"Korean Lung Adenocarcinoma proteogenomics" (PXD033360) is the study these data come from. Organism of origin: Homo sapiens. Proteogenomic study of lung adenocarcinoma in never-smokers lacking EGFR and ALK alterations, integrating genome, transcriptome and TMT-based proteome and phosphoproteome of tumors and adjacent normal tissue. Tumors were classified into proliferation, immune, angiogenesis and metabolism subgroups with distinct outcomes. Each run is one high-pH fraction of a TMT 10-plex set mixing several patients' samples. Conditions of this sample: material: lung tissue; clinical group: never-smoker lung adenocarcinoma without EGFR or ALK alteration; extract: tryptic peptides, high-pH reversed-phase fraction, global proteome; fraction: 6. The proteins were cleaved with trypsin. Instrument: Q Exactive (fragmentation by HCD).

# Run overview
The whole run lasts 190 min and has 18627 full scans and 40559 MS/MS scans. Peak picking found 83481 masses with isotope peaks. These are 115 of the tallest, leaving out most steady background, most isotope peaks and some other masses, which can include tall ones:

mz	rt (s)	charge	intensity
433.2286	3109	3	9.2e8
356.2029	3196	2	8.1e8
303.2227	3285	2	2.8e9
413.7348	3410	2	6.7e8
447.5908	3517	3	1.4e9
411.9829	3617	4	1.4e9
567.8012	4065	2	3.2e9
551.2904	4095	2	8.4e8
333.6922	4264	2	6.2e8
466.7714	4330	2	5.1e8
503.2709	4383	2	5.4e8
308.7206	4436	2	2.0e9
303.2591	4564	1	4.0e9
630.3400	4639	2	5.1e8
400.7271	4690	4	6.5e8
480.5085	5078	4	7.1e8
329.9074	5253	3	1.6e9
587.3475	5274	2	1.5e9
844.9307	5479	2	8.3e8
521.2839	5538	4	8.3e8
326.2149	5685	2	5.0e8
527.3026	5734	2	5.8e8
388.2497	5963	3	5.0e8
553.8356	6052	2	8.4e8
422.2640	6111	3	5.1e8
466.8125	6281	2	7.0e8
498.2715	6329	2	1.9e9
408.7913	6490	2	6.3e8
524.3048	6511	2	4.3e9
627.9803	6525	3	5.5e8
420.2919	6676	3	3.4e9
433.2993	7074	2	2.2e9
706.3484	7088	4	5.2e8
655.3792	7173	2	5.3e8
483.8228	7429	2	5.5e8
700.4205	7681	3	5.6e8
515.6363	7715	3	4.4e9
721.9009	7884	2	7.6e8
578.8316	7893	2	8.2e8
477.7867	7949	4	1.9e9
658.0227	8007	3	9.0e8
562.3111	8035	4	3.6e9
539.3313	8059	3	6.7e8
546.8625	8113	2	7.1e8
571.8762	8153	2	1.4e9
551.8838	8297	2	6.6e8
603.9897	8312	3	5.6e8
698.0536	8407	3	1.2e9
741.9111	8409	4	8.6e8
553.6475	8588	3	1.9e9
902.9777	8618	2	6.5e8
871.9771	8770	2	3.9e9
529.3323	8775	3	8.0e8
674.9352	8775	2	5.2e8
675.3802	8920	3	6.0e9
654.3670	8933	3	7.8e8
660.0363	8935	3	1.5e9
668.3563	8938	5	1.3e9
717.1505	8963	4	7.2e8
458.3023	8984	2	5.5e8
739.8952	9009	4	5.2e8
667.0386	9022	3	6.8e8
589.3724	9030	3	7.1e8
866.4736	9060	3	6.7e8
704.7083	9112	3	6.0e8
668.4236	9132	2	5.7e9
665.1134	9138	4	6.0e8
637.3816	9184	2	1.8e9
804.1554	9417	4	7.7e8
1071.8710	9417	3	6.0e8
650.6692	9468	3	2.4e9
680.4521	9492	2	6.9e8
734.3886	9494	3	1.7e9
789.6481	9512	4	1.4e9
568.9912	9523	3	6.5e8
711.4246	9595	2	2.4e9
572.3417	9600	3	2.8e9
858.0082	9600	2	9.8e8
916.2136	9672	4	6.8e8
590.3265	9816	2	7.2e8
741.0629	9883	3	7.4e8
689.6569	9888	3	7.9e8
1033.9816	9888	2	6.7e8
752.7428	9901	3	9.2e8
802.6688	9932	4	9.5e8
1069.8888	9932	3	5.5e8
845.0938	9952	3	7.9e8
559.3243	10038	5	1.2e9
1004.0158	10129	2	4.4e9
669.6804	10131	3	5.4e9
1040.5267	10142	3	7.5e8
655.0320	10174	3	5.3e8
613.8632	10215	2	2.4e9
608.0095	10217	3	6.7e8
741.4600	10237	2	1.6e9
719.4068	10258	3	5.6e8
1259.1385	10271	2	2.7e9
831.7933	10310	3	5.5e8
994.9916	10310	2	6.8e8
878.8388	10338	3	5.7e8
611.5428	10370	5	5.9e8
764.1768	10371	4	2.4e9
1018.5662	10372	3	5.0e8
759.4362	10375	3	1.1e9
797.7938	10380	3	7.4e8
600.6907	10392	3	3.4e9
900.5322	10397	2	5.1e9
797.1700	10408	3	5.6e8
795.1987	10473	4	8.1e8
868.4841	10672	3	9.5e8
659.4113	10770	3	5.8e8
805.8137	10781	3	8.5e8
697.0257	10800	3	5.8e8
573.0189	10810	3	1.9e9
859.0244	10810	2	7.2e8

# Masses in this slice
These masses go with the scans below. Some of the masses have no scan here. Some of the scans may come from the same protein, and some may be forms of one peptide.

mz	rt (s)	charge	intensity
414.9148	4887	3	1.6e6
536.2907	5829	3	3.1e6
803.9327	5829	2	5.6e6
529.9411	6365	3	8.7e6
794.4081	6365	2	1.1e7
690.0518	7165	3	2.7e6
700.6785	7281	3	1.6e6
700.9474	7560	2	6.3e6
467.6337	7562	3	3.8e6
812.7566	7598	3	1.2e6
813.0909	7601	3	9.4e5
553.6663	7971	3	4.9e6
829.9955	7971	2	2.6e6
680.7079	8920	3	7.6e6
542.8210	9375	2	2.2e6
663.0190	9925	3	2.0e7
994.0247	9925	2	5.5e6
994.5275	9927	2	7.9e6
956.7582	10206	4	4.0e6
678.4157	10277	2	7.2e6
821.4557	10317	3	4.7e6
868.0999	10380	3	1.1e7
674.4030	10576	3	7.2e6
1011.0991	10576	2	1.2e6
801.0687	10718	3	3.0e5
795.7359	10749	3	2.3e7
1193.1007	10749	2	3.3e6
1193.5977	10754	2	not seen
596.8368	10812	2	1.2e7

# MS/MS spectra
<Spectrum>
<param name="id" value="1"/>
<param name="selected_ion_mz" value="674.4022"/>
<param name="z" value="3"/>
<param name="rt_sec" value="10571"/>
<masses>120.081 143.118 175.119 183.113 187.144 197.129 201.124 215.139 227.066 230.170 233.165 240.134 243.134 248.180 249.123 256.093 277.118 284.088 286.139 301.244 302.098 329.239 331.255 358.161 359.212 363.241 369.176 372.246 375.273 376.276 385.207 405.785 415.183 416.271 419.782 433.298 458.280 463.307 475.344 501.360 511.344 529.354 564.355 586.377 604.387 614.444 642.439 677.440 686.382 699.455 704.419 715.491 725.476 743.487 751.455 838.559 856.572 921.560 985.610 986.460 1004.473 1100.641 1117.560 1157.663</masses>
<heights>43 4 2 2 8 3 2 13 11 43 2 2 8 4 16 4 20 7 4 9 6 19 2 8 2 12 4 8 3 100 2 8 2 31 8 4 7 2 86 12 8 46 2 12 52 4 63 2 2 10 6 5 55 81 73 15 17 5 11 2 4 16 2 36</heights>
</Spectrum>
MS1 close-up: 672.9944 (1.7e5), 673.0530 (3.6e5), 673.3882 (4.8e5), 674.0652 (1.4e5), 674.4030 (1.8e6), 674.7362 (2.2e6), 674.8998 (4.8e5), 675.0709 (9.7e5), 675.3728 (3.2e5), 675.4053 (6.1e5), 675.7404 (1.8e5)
Interpretation: [+229.1629]-VSILTIEDGIFEVK[+229.1629]
How sure: secure, 99%
What each peak is: 376.276 is y1, 475.344 is y2, 743.487 is b5, 751.455 is y4, 642.439 is b4, 725.476 is b5-H2O, 604.387 is y3, 529.354 is b3, 120.081 is imm F, 230.170 is cleaved tag, 1157.663 is b9, 416.271 is b2, 277.118 is FE internal, 329.239 is b1, 856.572 is b6, 249.123 is FE-CO internal, 1100.641 is b8, 838.559 is b6-H2O, 215.139 is LT internal, 501.360 is a3, 586.377 is y3-H2O, 985.610 is b7, 301.244 is a1, 243.134 is IE internal, 187.144 is LT-CO internal, 358.161 is IED internal, 511.344 is b3-H2O, 284.088 is EDG-H2O internal, 302.098 is EDG internal, 715.491 is a5, 921.560 is y6, 614.444 is a4, 286.139 is DGI internal, 197.129 is LT-H2O internal, 201.124 is SI internal, 183.113 is SI-H2O internal, 415.183 is IEDG internal

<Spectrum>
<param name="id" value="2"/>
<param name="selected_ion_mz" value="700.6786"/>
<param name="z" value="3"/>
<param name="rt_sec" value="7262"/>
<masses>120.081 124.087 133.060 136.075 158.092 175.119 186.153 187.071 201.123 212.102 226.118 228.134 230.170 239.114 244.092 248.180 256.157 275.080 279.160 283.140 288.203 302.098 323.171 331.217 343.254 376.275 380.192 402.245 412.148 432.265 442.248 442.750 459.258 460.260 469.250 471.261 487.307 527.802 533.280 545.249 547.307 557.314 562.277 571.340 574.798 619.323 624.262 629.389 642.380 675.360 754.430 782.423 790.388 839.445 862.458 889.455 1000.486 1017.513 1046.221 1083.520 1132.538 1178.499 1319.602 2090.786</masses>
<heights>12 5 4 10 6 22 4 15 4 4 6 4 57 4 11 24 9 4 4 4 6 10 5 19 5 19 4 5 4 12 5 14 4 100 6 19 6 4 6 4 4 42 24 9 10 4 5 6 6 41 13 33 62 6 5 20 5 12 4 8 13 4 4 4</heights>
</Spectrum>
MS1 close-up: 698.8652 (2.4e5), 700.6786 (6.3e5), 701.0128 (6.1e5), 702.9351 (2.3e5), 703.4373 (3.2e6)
Interpretation: [+229.1629]-TEPPQGEDQVDIC[+57.0215]NLR
How sure: secure, 99%
What each peak is: 460.260 is b2, 790.388 is y6, 230.170 is cleaved tag, 557.314 is b3, 675.360 is y5, 782.423 is b5, 562.277 is y4, 175.119 is y1, 889.455 is y7, 331.217 is b1, 187.071 is GE internal, 754.430 is a5, 1132.538 is y9, 432.265 is a2, 1017.513 is y8, 244.092 is DQ internal, 302.098 is GED internal, 1083.520 is b8, 839.445 is b6, 288.203 is y2, 226.118 is PQ internal, 158.092 is y1-NH3, 1000.486 is y8-NH3, 323.171 is PPQ internal, 624.262 is PPQGED internal, 402.245 is y3, 442.248 is b2-H2O, 283.140 is PQG internal, 545.249 is y4-NH3, 228.134 is QV internal, 380.192 is PPQG internal, 275.080 is C[+57.0215]N internal

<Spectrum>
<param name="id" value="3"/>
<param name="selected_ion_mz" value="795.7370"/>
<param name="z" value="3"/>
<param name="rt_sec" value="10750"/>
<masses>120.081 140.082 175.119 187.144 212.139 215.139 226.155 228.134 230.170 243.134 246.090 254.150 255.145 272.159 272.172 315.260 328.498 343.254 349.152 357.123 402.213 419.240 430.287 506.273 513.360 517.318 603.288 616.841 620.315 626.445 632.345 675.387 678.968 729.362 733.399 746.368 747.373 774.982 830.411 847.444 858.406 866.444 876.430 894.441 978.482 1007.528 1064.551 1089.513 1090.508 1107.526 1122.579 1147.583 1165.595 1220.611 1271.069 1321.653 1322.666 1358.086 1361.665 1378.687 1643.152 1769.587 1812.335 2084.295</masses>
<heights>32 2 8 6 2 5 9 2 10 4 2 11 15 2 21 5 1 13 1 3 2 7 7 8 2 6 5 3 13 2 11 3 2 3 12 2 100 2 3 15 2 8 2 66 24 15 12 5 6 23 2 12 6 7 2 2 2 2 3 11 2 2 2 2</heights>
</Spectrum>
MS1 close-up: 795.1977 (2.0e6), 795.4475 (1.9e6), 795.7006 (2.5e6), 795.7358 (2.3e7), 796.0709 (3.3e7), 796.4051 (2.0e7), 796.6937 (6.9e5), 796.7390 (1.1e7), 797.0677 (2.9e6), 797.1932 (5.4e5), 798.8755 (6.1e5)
Interpretation: [+229.1629]-LSSDDFLGTLEMNLNSFPR
How sure: secure, 99%
What each peak is: 747.373 is b5, 894.441 is b6, 120.081 is imm F, 978.482 is y8, 1107.526 is y9, 272.172 is y2, 847.444 is y7, 1007.528 is b7, 255.145 is y2-NH3, 620.315 is y5, 343.254 is b1, 1147.583 is b9-H2O, 1064.551 is b8, 733.399 is y6, 254.150 is LGT-H2O internal, 632.345 is b4, 1378.687 is y12, 230.170 is cleaved tag, 175.119 is y1, 506.273 is y4, 866.444 is a6, 1220.611 is y10, 430.287 is b2, 419.240 is y3, 517.318 is b3, 1090.508 is y9-NH3, 187.144 is TL-CO internal, 1165.595 is b9, 603.288 is y5-NH3, 1089.513 is y9-H2O, 315.260 is a1, 215.139 is TL internal, 243.134 is LE internal, 729.362 is b5-H2O, 830.411 is y7-NH3, 228.134 is NL internal, 876.430 is b6-H2O, 402.213 is y3-NH3, 1322.666 is y11 M+1, 1321.653 is y11, 272.159 is LGT internal, 246.090 is MN internal, 349.152 is NSF internal

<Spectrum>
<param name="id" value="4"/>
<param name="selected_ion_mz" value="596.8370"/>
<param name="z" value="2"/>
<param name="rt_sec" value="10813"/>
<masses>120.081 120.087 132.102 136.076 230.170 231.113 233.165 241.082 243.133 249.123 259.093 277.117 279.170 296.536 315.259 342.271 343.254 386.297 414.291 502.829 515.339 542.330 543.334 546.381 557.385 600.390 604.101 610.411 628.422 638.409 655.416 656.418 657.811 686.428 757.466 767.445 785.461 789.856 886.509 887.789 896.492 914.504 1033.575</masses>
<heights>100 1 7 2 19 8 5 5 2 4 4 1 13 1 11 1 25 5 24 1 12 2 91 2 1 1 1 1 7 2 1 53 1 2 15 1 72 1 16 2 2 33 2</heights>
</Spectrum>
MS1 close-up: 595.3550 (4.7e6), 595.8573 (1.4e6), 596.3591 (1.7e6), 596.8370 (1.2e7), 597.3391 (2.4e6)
Interpretation: [+229.1629]-LAELEEFI
How sure: secure, 99%
What each peak is: 120.081 is imm F, 543.334 is b3, 785.461 is b5, 656.418 is b4, 914.504 is b6, 343.254 is b1, 414.291 is b2, 230.170 is cleaved tag, 886.509 is a6, 757.466 is a5, 279.170 is y2, 515.339 is a3, 315.259 is a1, 628.422 is a4, 132.102 is y1, 241.082 is EE-H2O internal, 386.297 is a2, 249.123 is EF-CO internal, 259.093 is EE internal, 243.133 is EL internal, 638.409 is b4-H2O, 896.492 is b6-H2O, 767.445 is b5-H2O, 277.117 is EF internal

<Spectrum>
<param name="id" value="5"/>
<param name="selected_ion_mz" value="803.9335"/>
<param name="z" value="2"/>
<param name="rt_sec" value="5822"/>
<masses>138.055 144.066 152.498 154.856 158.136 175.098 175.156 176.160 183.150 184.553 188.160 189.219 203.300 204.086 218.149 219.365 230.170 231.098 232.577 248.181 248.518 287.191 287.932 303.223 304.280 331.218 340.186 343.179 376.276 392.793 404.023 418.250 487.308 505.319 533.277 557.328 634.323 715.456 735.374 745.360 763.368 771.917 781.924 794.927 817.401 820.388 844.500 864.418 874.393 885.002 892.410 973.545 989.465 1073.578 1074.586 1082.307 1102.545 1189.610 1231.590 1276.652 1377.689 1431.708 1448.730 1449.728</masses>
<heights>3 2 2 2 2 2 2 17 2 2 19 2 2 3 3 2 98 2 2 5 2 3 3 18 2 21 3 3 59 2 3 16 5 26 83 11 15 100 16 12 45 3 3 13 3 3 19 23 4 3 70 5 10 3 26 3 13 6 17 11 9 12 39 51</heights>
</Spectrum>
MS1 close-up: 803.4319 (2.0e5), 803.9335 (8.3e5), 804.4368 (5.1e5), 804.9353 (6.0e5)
Interpretation: [+229.1629]-TSDTEEPIEK[+229.1629]
How sure: secure, 99%
What each peak is: 715.456 is y4, 230.170 is cleaved tag, 533.277 is b3, 892.410 is b6, 376.276 is y1, 763.368 is b5, 505.319 is y2, 1074.586 is y7, 864.418 is a6, 331.218 is b1, 844.500 is y5, 303.223 is a1, 1231.590 is b9, 735.374 is a5, 418.250 is b2, 634.323 is b4, 1102.545 is b8, 794.927 is p-H2O 2+, 745.360 is b5-H2O, 1276.652 is y9, 989.465 is b7, 1189.610 is y8, 973.545 is y6, 487.308 is y2-H2O, 874.393 is b6-H2O, 340.186 is EPI internal, 231.098 is TE internal

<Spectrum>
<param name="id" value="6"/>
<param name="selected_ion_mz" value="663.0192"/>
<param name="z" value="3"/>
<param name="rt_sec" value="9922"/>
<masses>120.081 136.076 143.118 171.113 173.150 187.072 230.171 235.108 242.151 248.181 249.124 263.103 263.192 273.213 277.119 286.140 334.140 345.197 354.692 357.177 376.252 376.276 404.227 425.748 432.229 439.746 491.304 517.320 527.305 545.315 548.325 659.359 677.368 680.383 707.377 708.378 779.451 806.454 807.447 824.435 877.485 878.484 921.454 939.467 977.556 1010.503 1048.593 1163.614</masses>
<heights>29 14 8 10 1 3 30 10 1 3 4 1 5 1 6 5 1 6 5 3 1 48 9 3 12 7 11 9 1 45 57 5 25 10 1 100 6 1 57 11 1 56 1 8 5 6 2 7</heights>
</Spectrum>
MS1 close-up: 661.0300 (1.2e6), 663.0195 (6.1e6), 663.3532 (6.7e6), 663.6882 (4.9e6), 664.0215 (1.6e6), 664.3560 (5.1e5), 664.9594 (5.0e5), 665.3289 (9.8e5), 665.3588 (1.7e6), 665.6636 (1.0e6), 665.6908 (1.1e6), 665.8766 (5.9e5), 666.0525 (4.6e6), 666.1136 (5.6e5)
Interpretation: [+229.1629]-DSLYVAVADFEGDK[+229.1629]
How sure: secure, 99%
What each peak is: 708.378 is b4, 807.447 is b5, 548.325 is y3, 878.484 is b6, 376.276 is y1, 545.315 is b3, 230.171 is cleaved tag, 120.081 is imm F, 677.368 is y4, 136.076 is imm Y, 432.229 is b2, 491.304 is y2, 824.435 is y5, 235.108 is DF-CO internal, 680.383 is a4, 171.113 is VA internal, 517.320 is a3, 939.467 is y6, 143.118 is VA-CO internal, 1163.614 is b9, 1010.503 is y7, 345.197 is b1, 779.451 is a5, 277.119 is FE internal, 286.140 is VAD internal, 977.556 is b7, 659.359 is y4-H2O, 249.124 is FE-CO internal, 187.072 is AD internal, 357.177 is AVAD internal, 1048.593 is b8, 527.305 is b3-H2O, 334.140 is ADF internal, 921.454 is y6-H2O, 242.151 is AVA internal, 263.103 is DF internal

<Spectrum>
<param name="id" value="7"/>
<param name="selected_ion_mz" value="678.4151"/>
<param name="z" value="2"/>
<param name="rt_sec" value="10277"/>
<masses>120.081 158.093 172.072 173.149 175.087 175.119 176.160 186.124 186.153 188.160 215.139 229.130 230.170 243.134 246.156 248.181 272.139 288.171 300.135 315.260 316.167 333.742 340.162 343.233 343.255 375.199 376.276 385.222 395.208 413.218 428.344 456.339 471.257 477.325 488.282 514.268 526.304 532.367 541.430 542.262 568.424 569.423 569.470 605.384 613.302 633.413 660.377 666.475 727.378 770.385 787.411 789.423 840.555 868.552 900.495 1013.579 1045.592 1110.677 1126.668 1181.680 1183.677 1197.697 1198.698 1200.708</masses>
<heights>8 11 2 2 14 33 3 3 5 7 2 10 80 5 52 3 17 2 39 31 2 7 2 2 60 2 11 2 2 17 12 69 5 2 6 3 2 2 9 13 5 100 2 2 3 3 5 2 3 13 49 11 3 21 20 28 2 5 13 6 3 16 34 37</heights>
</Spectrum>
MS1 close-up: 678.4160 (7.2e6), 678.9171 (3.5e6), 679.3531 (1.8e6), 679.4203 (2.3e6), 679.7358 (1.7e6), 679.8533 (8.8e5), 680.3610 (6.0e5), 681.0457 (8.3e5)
Interpretation: [+229.1629]-LLLPW[+15.9949]LEAR
How sure: favoured, 75%
What each peak is: 569.423 is b3, 230.170 is cleaved tag, 456.339 is b2, 343.255 is b1, 246.156 is y2, 787.411 is y6, 300.135 is PW[+15.9949] internal, 175.119 is y1, 315.260 is a1, 1013.579 is y8, 868.552 is b5, 900.495 is y7, 272.139 is PW[+15.9949]-CO internal, 413.218 is LPW[+15.9949] internal, 770.385 is y6-NH3, 542.262 is PW[+15.9949]LE internal, 428.344 is a2, 158.093 is y1-NH3, 229.130 is y2-NH3, 541.430 is a3, 488.282 is y4, 243.134 is LE internal, 471.257 is y4-NH3, 1110.677 is b7, 840.555 is a5, 613.302 is PW[+15.9949]LEA internal, 666.475 is b4, 215.139 is LE-CO internal, 316.167 is W[+15.9949]L internal, 375.199 is y3, 526.304 is LLPW[+15.9949] internal, 288.171 is W[+15.9949]L-CO internal

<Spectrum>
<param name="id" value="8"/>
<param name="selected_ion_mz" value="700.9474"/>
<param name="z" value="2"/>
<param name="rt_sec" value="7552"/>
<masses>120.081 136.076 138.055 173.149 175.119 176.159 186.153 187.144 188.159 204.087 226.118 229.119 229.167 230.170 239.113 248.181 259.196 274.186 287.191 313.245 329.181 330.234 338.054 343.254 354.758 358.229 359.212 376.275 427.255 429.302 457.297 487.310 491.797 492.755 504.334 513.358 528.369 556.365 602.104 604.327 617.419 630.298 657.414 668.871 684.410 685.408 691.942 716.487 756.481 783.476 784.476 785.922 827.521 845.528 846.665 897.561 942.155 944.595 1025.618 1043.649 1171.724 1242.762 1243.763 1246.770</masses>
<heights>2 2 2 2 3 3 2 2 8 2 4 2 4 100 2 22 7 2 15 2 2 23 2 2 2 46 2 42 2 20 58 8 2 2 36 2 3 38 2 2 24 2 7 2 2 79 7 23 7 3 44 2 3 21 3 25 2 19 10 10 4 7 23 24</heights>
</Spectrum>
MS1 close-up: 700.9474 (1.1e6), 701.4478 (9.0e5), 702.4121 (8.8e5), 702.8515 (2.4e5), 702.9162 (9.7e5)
Interpretation: [+229.1629]-GAVVEVIQK[+229.1629]
How sure: secure, 99%
What each peak is: 230.170 is cleaved tag, 685.408 is b5, 457.297 is b3, 358.229 is b2, 784.476 is b6, 376.275 is y1, 556.365 is b4, 504.334 is y2, 897.561 is b7, 617.419 is y3, 716.487 is y4, 330.234 is a2, 845.528 is y5, 429.302 is a3, 944.595 is y6, 287.191 is b1, 1025.618 is b8, 487.310 is y2-NH3, 657.414 is a5, 691.942 is p-H2O 2+, 756.481 is a6, 259.196 is a1, 528.369 is a4, 827.521 is y5-H2O, 427.255 is VVEV internal, 229.119 is VE internal

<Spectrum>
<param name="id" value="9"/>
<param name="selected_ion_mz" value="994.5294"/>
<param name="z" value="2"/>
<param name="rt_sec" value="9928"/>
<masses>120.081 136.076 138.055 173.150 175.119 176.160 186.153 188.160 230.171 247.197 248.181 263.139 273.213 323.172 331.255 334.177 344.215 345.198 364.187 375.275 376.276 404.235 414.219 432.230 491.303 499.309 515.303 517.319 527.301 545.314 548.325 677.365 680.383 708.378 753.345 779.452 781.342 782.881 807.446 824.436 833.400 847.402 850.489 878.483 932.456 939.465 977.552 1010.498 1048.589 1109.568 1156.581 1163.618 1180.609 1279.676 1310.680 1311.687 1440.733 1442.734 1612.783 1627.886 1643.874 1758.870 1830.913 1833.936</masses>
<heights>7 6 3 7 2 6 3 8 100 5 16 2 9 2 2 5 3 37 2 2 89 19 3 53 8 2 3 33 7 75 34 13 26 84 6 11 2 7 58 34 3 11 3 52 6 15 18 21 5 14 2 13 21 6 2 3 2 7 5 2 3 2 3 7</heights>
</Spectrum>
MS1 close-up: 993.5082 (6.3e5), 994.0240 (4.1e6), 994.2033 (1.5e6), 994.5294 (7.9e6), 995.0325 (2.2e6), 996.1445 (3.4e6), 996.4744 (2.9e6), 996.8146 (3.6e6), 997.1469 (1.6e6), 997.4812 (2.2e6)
Interpretation: [+229.1629]-DSLYVAVADFEGDK[+229.1629] selected as M+1
How sure: secure, 99%
What each peak is: 230.171 is cleaved tag, 376.276 is y1, 708.378 is b4, 545.314 is b3, 807.446 is b5, 432.230 is b2, 878.483 is b6, 345.198 is b1, 824.436 is y5, 548.325 is y3, 517.319 is a3, 680.383 is a4, 1010.498 is y7, 1180.609 is y9, 404.235 is a2, 977.552 is b7, 939.465 is y6, 1109.568 is y8, 1163.618 is b9, 677.365 is y4, 779.452 is a5, 491.303 is y2, 527.301 is b3-H2O, 120.081 is imm F, 1442.734 is y11, 136.076 is imm Y, 1279.676 is y10, 1048.589 is b8, 334.177 is YVA internal, 850.489 is a6, 414.219 is b2-H2O, 1311.687 is b10 M+1, 263.139 is YV internal, 1310.680 is b10, 364.187 is SLY internal

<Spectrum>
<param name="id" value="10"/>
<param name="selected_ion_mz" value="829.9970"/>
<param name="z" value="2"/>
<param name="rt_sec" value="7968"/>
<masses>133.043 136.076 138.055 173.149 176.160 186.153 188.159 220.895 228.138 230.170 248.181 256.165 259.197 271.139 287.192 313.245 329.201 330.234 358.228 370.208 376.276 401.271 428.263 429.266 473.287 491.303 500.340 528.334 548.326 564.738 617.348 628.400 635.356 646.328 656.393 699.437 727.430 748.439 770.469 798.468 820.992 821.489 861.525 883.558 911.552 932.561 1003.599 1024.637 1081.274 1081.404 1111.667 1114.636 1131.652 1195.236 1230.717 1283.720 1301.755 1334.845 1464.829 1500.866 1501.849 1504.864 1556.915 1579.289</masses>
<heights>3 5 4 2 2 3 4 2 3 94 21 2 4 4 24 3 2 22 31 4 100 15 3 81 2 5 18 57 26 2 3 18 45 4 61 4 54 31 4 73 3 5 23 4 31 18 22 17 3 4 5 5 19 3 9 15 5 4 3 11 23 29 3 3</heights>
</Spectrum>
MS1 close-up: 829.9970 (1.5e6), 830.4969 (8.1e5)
Interpretation: [+229.1629]-GAAVQAAILSGDK[+229.1629]
How sure: secure, 99%
What each peak is: 376.276 is y1, 230.170 is cleaved tag, 429.266 is b3, 798.468 is b7, 656.393 is b5, 528.334 is b4, 727.430 is b6, 635.356 is y4, 748.439 is y5, 358.228 is b2, 911.552 is b8, 548.326 is y3, 287.192 is b1, 861.525 is y6, 330.234 is a2, 1003.599 is y8, 1131.652 is y9, 628.400 is a5, 932.561 is y7, 500.340 is a4, 1024.637 is b9, 1283.720 is b12, 401.271 is a3, 1230.717 is y10, 1301.755 is y11, 491.303 is y2, 821.489 is p-NH3 2+, 1111.667 is b10, 1114.636 is y9-NH3, 883.558 is a8, 259.197 is a1, 271.139 is QAA internal, 699.437 is a6, 370.208 is AAVQ internal, 770.469 is a7, 617.348 is y4-H2O, 820.992 is p-H2O 2+, 473.287 is y2-H2O, 256.165 is AAI internal

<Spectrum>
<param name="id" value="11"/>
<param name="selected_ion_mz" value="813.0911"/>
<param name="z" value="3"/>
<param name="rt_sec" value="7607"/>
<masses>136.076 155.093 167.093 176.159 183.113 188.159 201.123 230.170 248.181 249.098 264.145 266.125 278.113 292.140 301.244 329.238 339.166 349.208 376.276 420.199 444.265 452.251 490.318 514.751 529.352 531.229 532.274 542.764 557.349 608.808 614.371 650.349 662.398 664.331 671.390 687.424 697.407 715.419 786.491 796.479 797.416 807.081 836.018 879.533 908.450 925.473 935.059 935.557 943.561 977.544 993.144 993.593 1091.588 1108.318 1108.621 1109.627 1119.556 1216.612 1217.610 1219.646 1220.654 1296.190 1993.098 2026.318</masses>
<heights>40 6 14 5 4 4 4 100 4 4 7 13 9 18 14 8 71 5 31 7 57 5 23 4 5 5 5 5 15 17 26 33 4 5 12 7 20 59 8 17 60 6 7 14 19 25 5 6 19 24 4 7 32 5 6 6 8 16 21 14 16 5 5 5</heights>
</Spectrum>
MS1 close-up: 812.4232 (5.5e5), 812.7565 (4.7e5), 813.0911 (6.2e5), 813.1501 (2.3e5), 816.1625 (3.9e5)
Interpretation: [+229.1629]-VDLGTVYNQPGHQFC[+57.0215]NK[+229.1629] selected as M+2
How sure: secure, 99%
What each peak is: 230.170 is cleaved tag, 797.416 is y4, 715.419 is b5, 444.265 is b2, 136.076 is imm Y, 650.349 is y3, 1091.588 is b8, 376.276 is y1, 614.371 is b4, 925.473 is y5, 977.544 is b7, 490.318 is y2, 1217.610 is y8 M+1, 697.407 is b5-H2O, 908.450 is y5-NH3, 292.140 is PGH internal, 608.808 is y8 2+, 796.479 is b6-H2O, 1216.612 is y8, 1220.654 is b9 M+1, 557.349 is b3, 1219.646 is b9, 301.244 is a1, 266.125 is HQ internal, 278.113 is YN internal, 329.238 is b1, 1119.556 is y7, 420.199 is QPGH internal, 687.424 is a5, 529.352 is a3, 183.113 is TV-H2O internal, 201.123 is TV internal

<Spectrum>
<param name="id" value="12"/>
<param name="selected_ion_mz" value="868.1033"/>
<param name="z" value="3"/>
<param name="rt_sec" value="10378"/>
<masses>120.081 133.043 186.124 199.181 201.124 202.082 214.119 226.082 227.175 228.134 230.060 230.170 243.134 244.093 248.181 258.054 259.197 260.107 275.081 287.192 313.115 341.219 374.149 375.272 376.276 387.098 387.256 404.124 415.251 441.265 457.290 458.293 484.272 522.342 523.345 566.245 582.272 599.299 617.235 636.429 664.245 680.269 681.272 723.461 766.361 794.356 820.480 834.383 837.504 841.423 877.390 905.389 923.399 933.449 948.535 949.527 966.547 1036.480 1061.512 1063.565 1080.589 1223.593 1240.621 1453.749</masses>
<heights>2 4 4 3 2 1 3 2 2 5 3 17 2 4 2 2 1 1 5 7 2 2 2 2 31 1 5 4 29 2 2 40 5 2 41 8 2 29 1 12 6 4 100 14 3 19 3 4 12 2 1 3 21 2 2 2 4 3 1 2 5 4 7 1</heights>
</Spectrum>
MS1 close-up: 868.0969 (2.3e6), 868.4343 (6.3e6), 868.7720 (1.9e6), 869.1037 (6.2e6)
Interpretation: [+229.1629]-GQC[+47.9847]DLELINVC[+57.0215]NENSLFK[+229.1629]
How sure: probable, 90%
What each peak is: 681.272 is b4, 523.345 is y2, 376.276 is y1, 415.251 is b2, 923.399 is b6, 794.356 is b5, 230.170 is cleaved tag, 723.461 is y4, 636.429 is y3, 837.504 is y5, 566.245 is b3, 1240.621 is y8, 287.192 is b1, 664.245 is b4-NH3, 1080.589 is y7, 387.256 is a2, 275.081 is C[+57.0215]N internal, 228.134 is IN internal, 404.124 is C[+57.0215]NE internal, 186.124 is NV-CO internal, 133.043 is imm C(cam), 1223.593 is y8-NH3, 966.547 is y6, 244.093 is NE internal, 820.480 is y5-NH3, 214.119 is NV internal, 766.361 is a5, 905.389 is b6-H2O, 1036.480 is b7, 199.181 is LI-CO internal, 1063.565 is y7-NH3, 949.527 is y6-NH3, 341.219 is LIN internal, 243.134 is LE internal, 227.175 is LI internal, 120.081 is imm F, 948.535 is y6-H2O, 226.082 is NE-H2O internal, 374.149 is NVC[+57.0215] internal, 201.124 is SL internal, 260.107 is VC[+57.0215] internal, 202.082 is NS internal, 259.197 is a1

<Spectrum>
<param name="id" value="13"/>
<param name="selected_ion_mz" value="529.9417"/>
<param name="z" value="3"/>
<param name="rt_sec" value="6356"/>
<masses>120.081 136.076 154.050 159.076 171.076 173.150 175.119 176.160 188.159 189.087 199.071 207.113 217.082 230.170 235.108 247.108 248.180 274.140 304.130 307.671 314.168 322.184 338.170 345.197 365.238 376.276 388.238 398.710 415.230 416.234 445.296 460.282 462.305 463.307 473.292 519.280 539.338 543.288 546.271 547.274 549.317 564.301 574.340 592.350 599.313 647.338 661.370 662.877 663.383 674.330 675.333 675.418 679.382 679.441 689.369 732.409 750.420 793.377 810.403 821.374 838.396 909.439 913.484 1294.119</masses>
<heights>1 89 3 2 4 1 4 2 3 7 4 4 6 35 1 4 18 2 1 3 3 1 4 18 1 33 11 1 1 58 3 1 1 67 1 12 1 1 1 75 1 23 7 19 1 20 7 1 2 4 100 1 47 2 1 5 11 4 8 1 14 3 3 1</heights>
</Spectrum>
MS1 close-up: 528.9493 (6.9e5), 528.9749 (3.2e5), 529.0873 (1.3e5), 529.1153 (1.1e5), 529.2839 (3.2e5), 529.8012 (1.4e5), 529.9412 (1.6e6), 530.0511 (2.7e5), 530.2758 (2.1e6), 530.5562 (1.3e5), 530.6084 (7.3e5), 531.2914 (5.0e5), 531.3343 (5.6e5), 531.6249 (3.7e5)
Interpretation: [+229.1629]-DAMQYASESK[+229.1629]
How sure: secure, 99%
What each peak is: 675.333 is b4, 136.076 is imm Y, 547.274 is b3, 463.307 is y2, 416.234 is b2, 679.382 is y4, 230.170 is cleaved tag, 376.276 is y1, 647.338 is a4, 592.350 is y3, 345.197 is b1, 838.396 is b5, 519.280 is a3, 750.420 is y5, 388.238 is a2, 810.403 is a5, 189.087 is SE-CO internal, 574.340 is y3-H2O, 661.370 is y4-H2O, 217.082 is SE internal, 732.409 is y5-H2O, 199.071 is SE-H2O internal, 207.113 is YA-CO internal, 445.296 is y2-H2O, 909.439 is b6, 913.484 is y6, 159.076 is AS internal, 821.374 is b5-NH3, 235.108 is YA internal

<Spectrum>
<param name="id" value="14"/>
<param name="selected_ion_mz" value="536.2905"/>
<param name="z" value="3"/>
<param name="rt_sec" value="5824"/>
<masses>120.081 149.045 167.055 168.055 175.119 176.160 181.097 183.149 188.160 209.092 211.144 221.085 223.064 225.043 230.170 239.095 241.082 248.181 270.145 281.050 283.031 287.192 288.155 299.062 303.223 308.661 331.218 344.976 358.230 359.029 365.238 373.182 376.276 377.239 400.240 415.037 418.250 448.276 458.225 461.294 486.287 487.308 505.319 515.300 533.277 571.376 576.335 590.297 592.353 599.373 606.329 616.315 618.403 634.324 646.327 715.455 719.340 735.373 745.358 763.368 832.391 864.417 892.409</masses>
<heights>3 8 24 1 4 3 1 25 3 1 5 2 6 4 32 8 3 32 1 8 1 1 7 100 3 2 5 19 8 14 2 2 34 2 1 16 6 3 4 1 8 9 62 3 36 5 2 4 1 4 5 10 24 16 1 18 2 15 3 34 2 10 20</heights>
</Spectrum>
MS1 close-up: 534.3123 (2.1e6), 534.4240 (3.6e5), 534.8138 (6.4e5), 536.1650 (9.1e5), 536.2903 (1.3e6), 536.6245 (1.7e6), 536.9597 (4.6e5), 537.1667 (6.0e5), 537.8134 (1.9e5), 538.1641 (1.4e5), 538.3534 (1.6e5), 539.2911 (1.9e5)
Same neutral mass as scan 5, in a different charge state and at about the same time. Recurring here: scan 5's b2, b3, b4, b5, b6, y1, y2 and y4.
Interpretation: [+229.1629]-TSDTEEPIEK[+229.1629]
How sure: secure, 99%
What each peak is: 505.319 is y2, 533.277 is b3, 763.368 is b5, 376.276 is y1, 230.170 is cleaved tag, 183.149 is PI-CO internal, 618.403 is y3, 892.409 is b6, 715.455 is y4, 634.324 is b4, 735.373 is a5, 864.417 is a6, 616.315 is b4-H2O, 487.308 is y2-H2O, 358.230 is y4 2+, 418.250 is b2, 331.218 is b1, 606.329 is a4, 211.144 is PI internal, 745.358 is b5-H2O, 303.223 is a1, 400.240 is b2-H2O

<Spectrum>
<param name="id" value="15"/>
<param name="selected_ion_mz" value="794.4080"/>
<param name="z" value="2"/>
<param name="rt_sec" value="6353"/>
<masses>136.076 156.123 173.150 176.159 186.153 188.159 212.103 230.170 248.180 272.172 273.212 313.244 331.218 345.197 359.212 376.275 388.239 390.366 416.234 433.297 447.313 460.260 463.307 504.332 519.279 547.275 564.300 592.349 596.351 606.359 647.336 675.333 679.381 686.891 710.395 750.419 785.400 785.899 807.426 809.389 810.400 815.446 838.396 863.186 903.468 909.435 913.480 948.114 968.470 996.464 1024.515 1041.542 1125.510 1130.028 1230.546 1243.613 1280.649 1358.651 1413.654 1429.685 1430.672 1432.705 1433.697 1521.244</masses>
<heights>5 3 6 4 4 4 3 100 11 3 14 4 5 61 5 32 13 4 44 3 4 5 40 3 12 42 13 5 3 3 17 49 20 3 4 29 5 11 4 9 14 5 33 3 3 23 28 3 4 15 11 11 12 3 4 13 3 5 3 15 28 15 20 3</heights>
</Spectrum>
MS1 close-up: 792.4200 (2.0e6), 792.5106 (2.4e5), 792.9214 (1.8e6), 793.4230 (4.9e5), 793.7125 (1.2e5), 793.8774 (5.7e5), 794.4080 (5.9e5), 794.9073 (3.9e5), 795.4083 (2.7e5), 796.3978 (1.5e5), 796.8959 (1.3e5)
The same neutral mass as scan 13, at another charge and at about the same time. The peaks in common include scan 13's b5, b6, y1, y2, y3, y4, y5 and y6.
Interpretation: [+229.1629]-DAMQYASESK[+229.1629]
How sure: secure, 99%
What each peak is: 230.170 is cleaved tag, 345.197 is b1, 675.333 is b4, 416.234 is b2, 547.275 is b3, 463.307 is y2, 838.396 is b5, 376.275 is y1, 750.419 is y5, 913.480 is y6, 909.435 is b6, 679.381 is y4, 647.336 is a4, 996.464 is b7, 810.400 is a5, 388.239 is a2, 1243.613 is y9, 1125.510 is b8, 519.279 is a3, 1041.542 is y7, 785.899 is p-NH3 2+, 1024.515 is y7-NH3, 785.400 is p-H2O 2+, 136.076 is imm Y, 592.349 is y3, 968.470 is a7

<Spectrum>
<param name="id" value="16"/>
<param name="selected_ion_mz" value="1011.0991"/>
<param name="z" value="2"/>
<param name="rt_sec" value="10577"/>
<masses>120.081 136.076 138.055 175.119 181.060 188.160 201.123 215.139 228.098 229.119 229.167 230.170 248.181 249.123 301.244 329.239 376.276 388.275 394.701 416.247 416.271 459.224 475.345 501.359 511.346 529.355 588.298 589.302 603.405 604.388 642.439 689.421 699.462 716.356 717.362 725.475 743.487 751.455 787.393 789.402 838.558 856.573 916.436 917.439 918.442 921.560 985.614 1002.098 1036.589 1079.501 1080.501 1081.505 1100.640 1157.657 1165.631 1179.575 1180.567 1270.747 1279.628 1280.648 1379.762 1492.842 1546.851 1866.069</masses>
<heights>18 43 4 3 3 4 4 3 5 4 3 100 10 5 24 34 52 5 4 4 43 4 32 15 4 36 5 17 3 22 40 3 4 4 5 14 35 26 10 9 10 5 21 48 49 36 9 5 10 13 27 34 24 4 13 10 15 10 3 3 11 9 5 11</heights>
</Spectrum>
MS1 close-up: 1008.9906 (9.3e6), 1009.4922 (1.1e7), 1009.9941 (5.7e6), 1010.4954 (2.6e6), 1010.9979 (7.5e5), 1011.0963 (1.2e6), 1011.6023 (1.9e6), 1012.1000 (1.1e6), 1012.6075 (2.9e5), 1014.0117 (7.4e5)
The same neutral mass as scan 1, in a different charge state and at about the same time. Recurring here: that scan's b7, b8, b9, y1, y2, y3, y4 and y6.
Interpretation: [+229.1629]-VSILTIEDGIFEVK[+229.1629]
How sure: secure, 99%
What each peak is: 230.170 is cleaved tag, 376.276 is y1, 416.271 is b2, 642.439 is b4, 921.560 is y6, 529.355 is b3, 743.487 is b5, 329.239 is b1, 475.345 is y2, 751.455 is y4, 1100.640 is b8, 301.244 is a1, 604.388 is y3, 120.081 is imm F, 501.359 is a3, 725.475 is b5-H2O, 1165.631 is y8, 1379.762 is y10, 1036.589 is y7, 838.558 is b6-H2O, 1270.747 is b10, 985.614 is b7, 1492.842 is y11, 856.573 is b6, 388.275 is a2, 1546.851 is b12, 1002.098 is p-H2O 2+, 229.119 is EV internal, 511.346 is b3-H2O, 1157.657 is b9, 201.123 is SI internal, 215.139 is LT internal

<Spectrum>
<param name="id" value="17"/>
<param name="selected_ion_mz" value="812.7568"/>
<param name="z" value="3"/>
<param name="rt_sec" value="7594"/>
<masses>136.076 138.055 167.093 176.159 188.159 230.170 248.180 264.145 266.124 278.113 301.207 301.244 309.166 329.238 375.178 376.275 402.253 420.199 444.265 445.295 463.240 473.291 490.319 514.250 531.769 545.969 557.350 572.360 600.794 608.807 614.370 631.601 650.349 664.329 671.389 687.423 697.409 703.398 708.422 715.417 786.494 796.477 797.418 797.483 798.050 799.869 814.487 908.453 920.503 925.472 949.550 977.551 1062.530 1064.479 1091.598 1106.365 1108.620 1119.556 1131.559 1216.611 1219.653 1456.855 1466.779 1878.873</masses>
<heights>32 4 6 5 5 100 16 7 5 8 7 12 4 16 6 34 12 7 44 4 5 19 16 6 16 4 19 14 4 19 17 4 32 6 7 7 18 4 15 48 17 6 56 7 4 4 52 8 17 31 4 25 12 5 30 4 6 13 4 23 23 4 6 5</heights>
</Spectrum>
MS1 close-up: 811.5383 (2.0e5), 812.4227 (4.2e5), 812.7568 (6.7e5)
Interpretation: [+229.1629]-VDLGTVYNQPGHQFC[+57.0215]NK[+229.1629] selected as M+1
How sure: secure, 99%
What each peak is: 230.170 is cleaved tag, 797.418 is y4, 814.487 is b6, 715.417 is b5, 444.265 is b2, 376.275 is y1, 136.076 is imm Y, 650.349 is y3, 925.472 is y5, 1091.598 is b8, 977.551 is b7, 1216.611 is y8, 1219.653 is b9, 608.807 is y8 2+, 473.291 is y2-NH3, 557.350 is b3, 697.409 is b5-H2O, 786.494 is a6, 614.370 is b4, 490.319 is y2, 531.769 is y6 2+, 329.238 is b1, 1119.556 is y7, 1062.530 is y6, 301.244 is a1, 908.453 is y5-NH3, 278.113 is YN internal, 420.199 is QPGH internal, 687.423 is a5, 797.483 is b6-H2O M+1, 664.329 is y9-NH3 2+, 796.477 is b6-H2O, 266.124 is HQ internal, 463.240 is y5 2+, 949.550 is a7

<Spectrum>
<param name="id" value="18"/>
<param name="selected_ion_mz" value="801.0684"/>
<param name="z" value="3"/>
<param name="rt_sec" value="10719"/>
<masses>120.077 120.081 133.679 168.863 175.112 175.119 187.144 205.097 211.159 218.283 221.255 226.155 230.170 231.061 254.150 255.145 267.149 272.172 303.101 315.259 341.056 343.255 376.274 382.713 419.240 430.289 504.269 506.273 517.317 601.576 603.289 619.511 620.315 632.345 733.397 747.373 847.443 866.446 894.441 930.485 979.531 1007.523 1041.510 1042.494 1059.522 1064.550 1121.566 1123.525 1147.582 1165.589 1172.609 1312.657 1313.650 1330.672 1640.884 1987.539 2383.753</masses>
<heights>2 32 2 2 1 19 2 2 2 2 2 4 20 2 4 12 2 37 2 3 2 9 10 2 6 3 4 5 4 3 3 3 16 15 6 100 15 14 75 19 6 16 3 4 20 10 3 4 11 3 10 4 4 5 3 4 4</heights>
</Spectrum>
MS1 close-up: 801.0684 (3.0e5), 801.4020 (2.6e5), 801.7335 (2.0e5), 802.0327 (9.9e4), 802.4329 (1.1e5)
Compared with scan 3, the neutral mass is about 15.99 Da heavier. Shared peaks include scan 3's b9, y1, y2, y3, y4, y5, y6 and y7. Moved by the same mass: scan 3's y9 to 1123.525.
Interpretation: [+229.1629]-LSSDDFLGTLEM[+15.9949]NLNSFPR
How sure: secure, 99%
What each peak is: 747.373 is b5, 894.441 is b6, 272.172 is y2, 120.081 is imm F, 230.170 is cleaved tag, 1059.522 is y9-CH4SO, 930.485 is y8-CH4SO, 175.119 is y1, 1007.523 is b7, 620.315 is y5, 847.443 is y7, 632.345 is b4, 866.446 is a6, 255.145 is y2-NH3, 1147.582 is b9-H2O, 1064.550 is b8, 1172.609 is y10-CH4SO, 343.255 is b1, 419.240 is y3, 733.397 is y6, 979.531 is a7, 506.273 is y4, 1330.672 is y12-CH4SO, 1123.525 is y9, 517.317 is b3, 603.289 is y5-NH3, 1165.589 is b9, 430.289 is b2, 315.259 is a1, 231.061 is DD internal

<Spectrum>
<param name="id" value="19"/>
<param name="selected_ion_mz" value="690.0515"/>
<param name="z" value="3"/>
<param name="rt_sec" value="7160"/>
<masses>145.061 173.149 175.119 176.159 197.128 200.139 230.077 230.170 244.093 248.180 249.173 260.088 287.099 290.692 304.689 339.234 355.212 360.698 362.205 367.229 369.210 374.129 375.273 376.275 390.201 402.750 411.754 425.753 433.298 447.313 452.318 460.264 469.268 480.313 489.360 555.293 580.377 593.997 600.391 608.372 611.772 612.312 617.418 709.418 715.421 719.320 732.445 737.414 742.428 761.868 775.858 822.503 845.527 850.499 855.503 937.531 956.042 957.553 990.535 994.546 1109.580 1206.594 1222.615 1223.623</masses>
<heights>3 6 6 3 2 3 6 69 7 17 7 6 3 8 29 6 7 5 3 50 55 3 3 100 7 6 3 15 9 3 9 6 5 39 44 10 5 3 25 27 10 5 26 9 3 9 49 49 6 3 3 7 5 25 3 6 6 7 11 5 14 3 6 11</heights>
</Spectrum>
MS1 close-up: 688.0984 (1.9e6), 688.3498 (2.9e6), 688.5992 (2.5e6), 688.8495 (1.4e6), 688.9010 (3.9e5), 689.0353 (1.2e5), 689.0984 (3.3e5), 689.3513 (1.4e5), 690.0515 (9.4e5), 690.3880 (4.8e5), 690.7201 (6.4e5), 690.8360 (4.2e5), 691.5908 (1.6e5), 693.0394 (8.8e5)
Interpretation: [+229.1629]-HIQELSGDNIDQIK[+229.1629]
How sure: secure, 99%
What each peak is: 376.275 is y1, 230.170 is cleaved tag, 369.210 is b4 2+, 367.229 is b1, 737.414 is b4, 732.445 is y4, 489.360 is y2, 480.313 is b2, 304.689 is b3 2+, 608.372 is b3, 617.418 is y3, 600.391 is y3-NH3, 850.499 is b5, 425.753 is b5 2+, 1109.580 is b8, 1223.623 is b9, 555.293 is b8 2+, 709.418 is a4, 452.318 is a2, 822.503 is a5, 244.093 is DQ internal, 339.234 is a1, 260.088 is SGD internal, 230.077 is DN internal, 937.531 is b6, 460.264 is b6-H2O 2+, 994.546 is b7, 469.268 is b6 2+, 580.377 is a3, 360.698 is b4-NH3 2+, 845.527 is y5, 612.312 is b9 2+, 287.099 is GDN internal, 374.129 is SGDN internal, 145.061 is SG internal, 715.421 is y4-NH3, 1206.594 is b9-NH3

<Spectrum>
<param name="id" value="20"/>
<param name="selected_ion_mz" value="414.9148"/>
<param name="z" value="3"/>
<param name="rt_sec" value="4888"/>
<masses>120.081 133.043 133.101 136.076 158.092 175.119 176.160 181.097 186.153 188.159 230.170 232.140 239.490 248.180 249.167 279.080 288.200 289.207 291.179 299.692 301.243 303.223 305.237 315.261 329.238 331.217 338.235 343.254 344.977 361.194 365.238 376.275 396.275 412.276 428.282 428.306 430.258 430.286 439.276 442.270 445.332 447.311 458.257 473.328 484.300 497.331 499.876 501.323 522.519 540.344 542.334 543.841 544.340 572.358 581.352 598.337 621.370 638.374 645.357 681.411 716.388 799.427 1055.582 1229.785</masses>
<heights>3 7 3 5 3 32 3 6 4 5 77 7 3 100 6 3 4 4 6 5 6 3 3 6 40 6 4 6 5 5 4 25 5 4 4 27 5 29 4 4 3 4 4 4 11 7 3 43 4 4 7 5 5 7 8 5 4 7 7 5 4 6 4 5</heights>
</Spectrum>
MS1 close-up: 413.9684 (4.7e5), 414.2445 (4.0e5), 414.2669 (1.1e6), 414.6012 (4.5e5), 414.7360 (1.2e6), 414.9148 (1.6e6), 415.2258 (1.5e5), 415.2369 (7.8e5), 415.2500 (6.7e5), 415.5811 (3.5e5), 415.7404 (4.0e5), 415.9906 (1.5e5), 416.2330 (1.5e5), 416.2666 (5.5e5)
Interpretation: [+229.1629]-VVC[+57.0215]GPGLRR
How sure: secure, 99%
What each peak is: 230.170 is cleaved tag, 501.323 is y4, 329.238 is b1, 175.119 is y1, 428.306 is b2, 484.300 is y4-NH3, 581.352 is y5-NH3, 133.043 is imm C(cam), 645.357 is b4, 638.374 is y6-NH3, 331.217 is y2, 301.243 is a1, 291.179 is y5-NH3 2+, 799.427 is b6, 299.692 is y5 2+, 158.092 is y1-NH3

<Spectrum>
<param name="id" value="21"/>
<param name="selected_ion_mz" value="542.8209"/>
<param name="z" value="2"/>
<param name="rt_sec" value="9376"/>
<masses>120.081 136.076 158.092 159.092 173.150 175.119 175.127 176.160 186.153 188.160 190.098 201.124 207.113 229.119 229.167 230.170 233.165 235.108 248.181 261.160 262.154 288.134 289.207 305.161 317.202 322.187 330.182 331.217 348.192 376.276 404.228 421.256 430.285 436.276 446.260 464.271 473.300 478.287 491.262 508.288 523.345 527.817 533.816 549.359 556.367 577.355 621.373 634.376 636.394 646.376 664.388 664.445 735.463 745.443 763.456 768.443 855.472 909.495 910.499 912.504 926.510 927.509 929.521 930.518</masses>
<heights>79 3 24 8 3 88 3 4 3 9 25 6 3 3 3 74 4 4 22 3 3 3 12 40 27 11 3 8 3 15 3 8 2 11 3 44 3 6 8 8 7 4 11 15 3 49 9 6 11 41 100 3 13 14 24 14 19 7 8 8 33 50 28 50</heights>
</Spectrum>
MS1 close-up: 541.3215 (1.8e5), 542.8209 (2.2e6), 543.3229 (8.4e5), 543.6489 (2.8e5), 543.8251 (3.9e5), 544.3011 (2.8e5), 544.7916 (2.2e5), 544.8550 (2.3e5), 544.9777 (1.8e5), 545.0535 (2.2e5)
Interpretation: [+229.1629]-SFLSVFR
How sure: secure, 99%
What each peak is: 664.388 is b4, 175.119 is y1, 120.081 is imm F, 230.170 is cleaved tag, 577.355 is b3, 464.271 is b2, 646.376 is b4-H2O, 305.161 is y2-NH3, 317.202 is b1, 763.456 is b5, 158.092 is y1-NH3, 549.359 is a3, 768.443 is y6, 745.443 is b5-H2O, 735.463 is a5, 289.207 is a1, 322.187 is y2, 636.394 is a4, 436.276 is a2, 533.816 is p-H2O 2+, 621.373 is y5, 421.256 is y3, 508.288 is y4, 491.262 is y4-NH3, 201.124 is LS internal, 233.165 is FL-CO internal, 330.182 is FLS-H2O internal, 404.228 is y3-NH3, 261.160 is FL internal, 446.260 is b2-H2O, 348.192 is FLS internal

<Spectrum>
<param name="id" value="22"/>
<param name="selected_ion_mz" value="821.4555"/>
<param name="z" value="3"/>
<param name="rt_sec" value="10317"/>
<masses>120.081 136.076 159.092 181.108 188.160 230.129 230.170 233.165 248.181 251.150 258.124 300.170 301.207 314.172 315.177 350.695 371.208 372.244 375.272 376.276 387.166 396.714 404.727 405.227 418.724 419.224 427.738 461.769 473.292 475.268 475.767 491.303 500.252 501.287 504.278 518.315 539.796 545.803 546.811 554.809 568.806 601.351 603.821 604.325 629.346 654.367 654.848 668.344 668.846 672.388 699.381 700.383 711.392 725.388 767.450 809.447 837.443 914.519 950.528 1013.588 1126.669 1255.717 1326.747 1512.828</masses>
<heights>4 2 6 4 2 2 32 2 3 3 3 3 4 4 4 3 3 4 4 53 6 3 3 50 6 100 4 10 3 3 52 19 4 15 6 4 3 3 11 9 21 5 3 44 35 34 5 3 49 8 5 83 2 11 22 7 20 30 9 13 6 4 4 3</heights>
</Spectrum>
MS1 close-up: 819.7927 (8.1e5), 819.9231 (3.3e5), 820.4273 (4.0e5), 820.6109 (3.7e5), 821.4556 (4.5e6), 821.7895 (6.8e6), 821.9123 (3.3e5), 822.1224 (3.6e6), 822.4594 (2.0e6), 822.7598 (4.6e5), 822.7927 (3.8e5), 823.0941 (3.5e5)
Interpretation: [+229.1629]-AAEQAHLWAELVFLYDK[+229.1629]
How sure: secure, 99%
What each peak is: 419.224 is b6 2+, 700.383 is b5, 376.276 is y1, 475.767 is b7 2+, 668.846 is b10 2+, 604.325 is b9 2+, 629.346 is b4, 654.367 is y3, 230.170 is cleaved tag, 914.519 is y5, 767.450 is y4, 568.806 is b8 2+, 837.443 is b6, 491.303 is y2, 501.287 is b3, 1013.588 is y6, 725.388 is b11 2+, 950.528 is b7, 672.388 is a5, 809.447 is a6, 159.092 is imm W, 387.166 is WAE internal, 1126.669 is y7, 601.351 is a4, 372.244 is b2, 120.081 is imm F, 500.252 is LWAE internal, 1326.747 is y9, 1255.717 is y8, 301.207 is b1, 314.172 is AEL internal, 300.170 is LW internal, 258.124 is WA internal, 371.208 is LWA internal, 1512.828 is y10, 251.150 is HL internal, 473.292 is a3, 136.076 is imm Y, 230.129 is WA-CO internal

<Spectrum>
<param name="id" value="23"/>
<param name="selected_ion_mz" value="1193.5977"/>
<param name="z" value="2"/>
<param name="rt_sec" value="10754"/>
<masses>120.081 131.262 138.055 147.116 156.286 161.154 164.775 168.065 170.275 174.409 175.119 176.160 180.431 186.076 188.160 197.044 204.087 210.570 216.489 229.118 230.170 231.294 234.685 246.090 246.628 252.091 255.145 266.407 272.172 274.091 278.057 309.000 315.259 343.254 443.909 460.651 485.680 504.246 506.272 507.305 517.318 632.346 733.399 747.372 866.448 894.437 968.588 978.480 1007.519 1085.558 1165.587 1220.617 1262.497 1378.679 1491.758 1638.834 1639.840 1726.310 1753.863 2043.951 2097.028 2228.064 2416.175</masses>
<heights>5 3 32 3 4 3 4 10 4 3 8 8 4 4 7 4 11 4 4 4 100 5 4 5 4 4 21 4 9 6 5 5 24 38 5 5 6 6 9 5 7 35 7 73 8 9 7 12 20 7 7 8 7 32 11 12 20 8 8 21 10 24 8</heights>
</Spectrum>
Interpretation: [+229.1629]-LSSDDFLGTLEMNLNSFPR selected as M+1
How sure: secure, 99%
What each peak is: 230.170 is cleaved tag, 747.372 is b5, 343.254 is b1, 632.346 is b4, 1378.679 is y12, 315.259 is a1, 255.145 is y2-NH3, 1007.519 is b7, 1639.840 is y14 M+1, 1638.834 is y14, 978.480 is y8, 1491.758 is y13, 2097.028 is b17-NH3, 506.272 is y4, 894.437 is b6, 272.172 is y2, 175.119 is y1, 1220.617 is y10, 1753.863 is y15, 866.448 is a6, 1165.587 is b9, 517.318 is b3, 733.399 is y6, 120.081 is imm F, 246.090 is MN internal

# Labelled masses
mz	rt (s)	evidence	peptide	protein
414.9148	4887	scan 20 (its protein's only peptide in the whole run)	[+229.1629]-VVC[+57.0215]GPGLRR	EXOSC3 (rests on one peptide)
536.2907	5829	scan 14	[+229.1629]-TSDTEEPIEK[+229.1629]	FER1L6
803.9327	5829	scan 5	[+229.1629]-TSDTEEPIEK[+229.1629]	FER1L6
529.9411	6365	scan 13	[+229.1629]-DAMQYASESK[+229.1629]	CLTC
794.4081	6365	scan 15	[+229.1629]-DAMQYASESK[+229.1629]	CLTC
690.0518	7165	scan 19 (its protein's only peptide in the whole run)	[+229.1629]-HIQELSGDNIDQIK[+229.1629]	Mgu (rests on one peptide)
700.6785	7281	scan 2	[+229.1629]-TEPPQGEDQVDIC[+57.0215]NLR	SH3PXD2B
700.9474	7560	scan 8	[+229.1629]-GAVVEVIQK[+229.1629]	SH3PXD2B
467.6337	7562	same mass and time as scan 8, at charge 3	[+229.1629]-GAVVEVIQK[+229.1629]	SH3PXD2B
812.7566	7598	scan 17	[+229.1629]-VDLGTVYNQPGHQFC[+57.0215]NK[+229.1629] selected as M+1	FER1L6
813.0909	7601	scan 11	[+229.1629]-VDLGTVYNQPGHQFC[+57.0215]NK[+229.1629] selected as M+2	FER1L6
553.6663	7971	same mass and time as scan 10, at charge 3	[+229.1629]-GAAVQAAILSGDK[+229.1629]	HSPA8
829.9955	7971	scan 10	[+229.1629]-GAAVQAAILSGDK[+229.1629]	HSPA8
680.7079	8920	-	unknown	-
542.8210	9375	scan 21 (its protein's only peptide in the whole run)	[+229.1629]-SFLSVFR	MOXD1 (or a close relative) (rests on one peptide)
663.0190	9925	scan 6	[+229.1629]-DSLYVAVADFEGDK[+229.1629]	SH3PXD2B
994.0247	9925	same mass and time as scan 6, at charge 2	[+229.1629]-DSLYVAVADFEGDK[+229.1629]	SH3PXD2B
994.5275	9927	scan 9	[+229.1629]-DSLYVAVADFEGDK[+229.1629] selected as M+1	SH3PXD2B
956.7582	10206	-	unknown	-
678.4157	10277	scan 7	[+229.1629]-LLLPW[+15.9949]LEAR (uncertain)	CLTC, if the peptide is right
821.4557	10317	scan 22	[+229.1629]-AAEQAHLWAELVFLYDK[+229.1629]	CLTC (or a close relative)
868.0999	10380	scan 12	[+229.1629]-GQC[+47.9847]DLELINVC[+57.0215]NENSLFK[+229.1629]	CLTC
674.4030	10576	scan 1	[+229.1629]-VSILTIEDGIFEVK[+229.1629]	HSPA8 (or a close relative)
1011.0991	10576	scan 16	[+229.1629]-VSILTIEDGIFEVK[+229.1629]	HSPA8 (or a close relative)
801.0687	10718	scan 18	[+229.1629]-LSSDDFLGTLEM[+15.9949]NLNSFPR	FER1L6
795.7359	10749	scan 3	[+229.1629]-LSSDDFLGTLEMNLNSFPR	FER1L6
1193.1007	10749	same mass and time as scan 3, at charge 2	[+229.1629]-LSSDDFLGTLEMNLNSFPR	FER1L6
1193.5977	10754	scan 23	[+229.1629]-LSSDDFLGTLEMNLNSFPR selected as M+1	FER1L6
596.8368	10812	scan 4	[+229.1629]-LAELEEFI	CLTC

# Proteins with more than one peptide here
- Scans 1, 10 and 16: 2 peptides of Heat shock cognate 71 kDa protein (HSPA8, P11142). These scans cover residues 207-220 and 372-384 of its 646 residues. 1 of the peptides could also come from a close relative.
- Scans 2, 6, 8 and 9: 3 peptides of SH3 and PX domain-containing protein 2B (SH3PXD2B, A1X283). These scans cover residues 245-253, 652-667 and 852-865 of its 911 residues.
- Scans 3, 5, 11, 14, 17, 18 and 23: 3 peptides of Fer-1-like protein 6 (FER1L6, Q2WGJ9). These scans cover residues 166-182, 219-228 and 1702-1720 of its 1857 residues.
- Scans 4, 12, 13, 15 and 22: 4 peptides of Clathrin heavy chain 1 (CLTC, Q00610). These scans cover residues 924-941, 1183-1190, 1351-1367 and 1536-1545 of its 1675 residues. 1 of the peptides could also come from a close relative. Scan 7 may belong here too.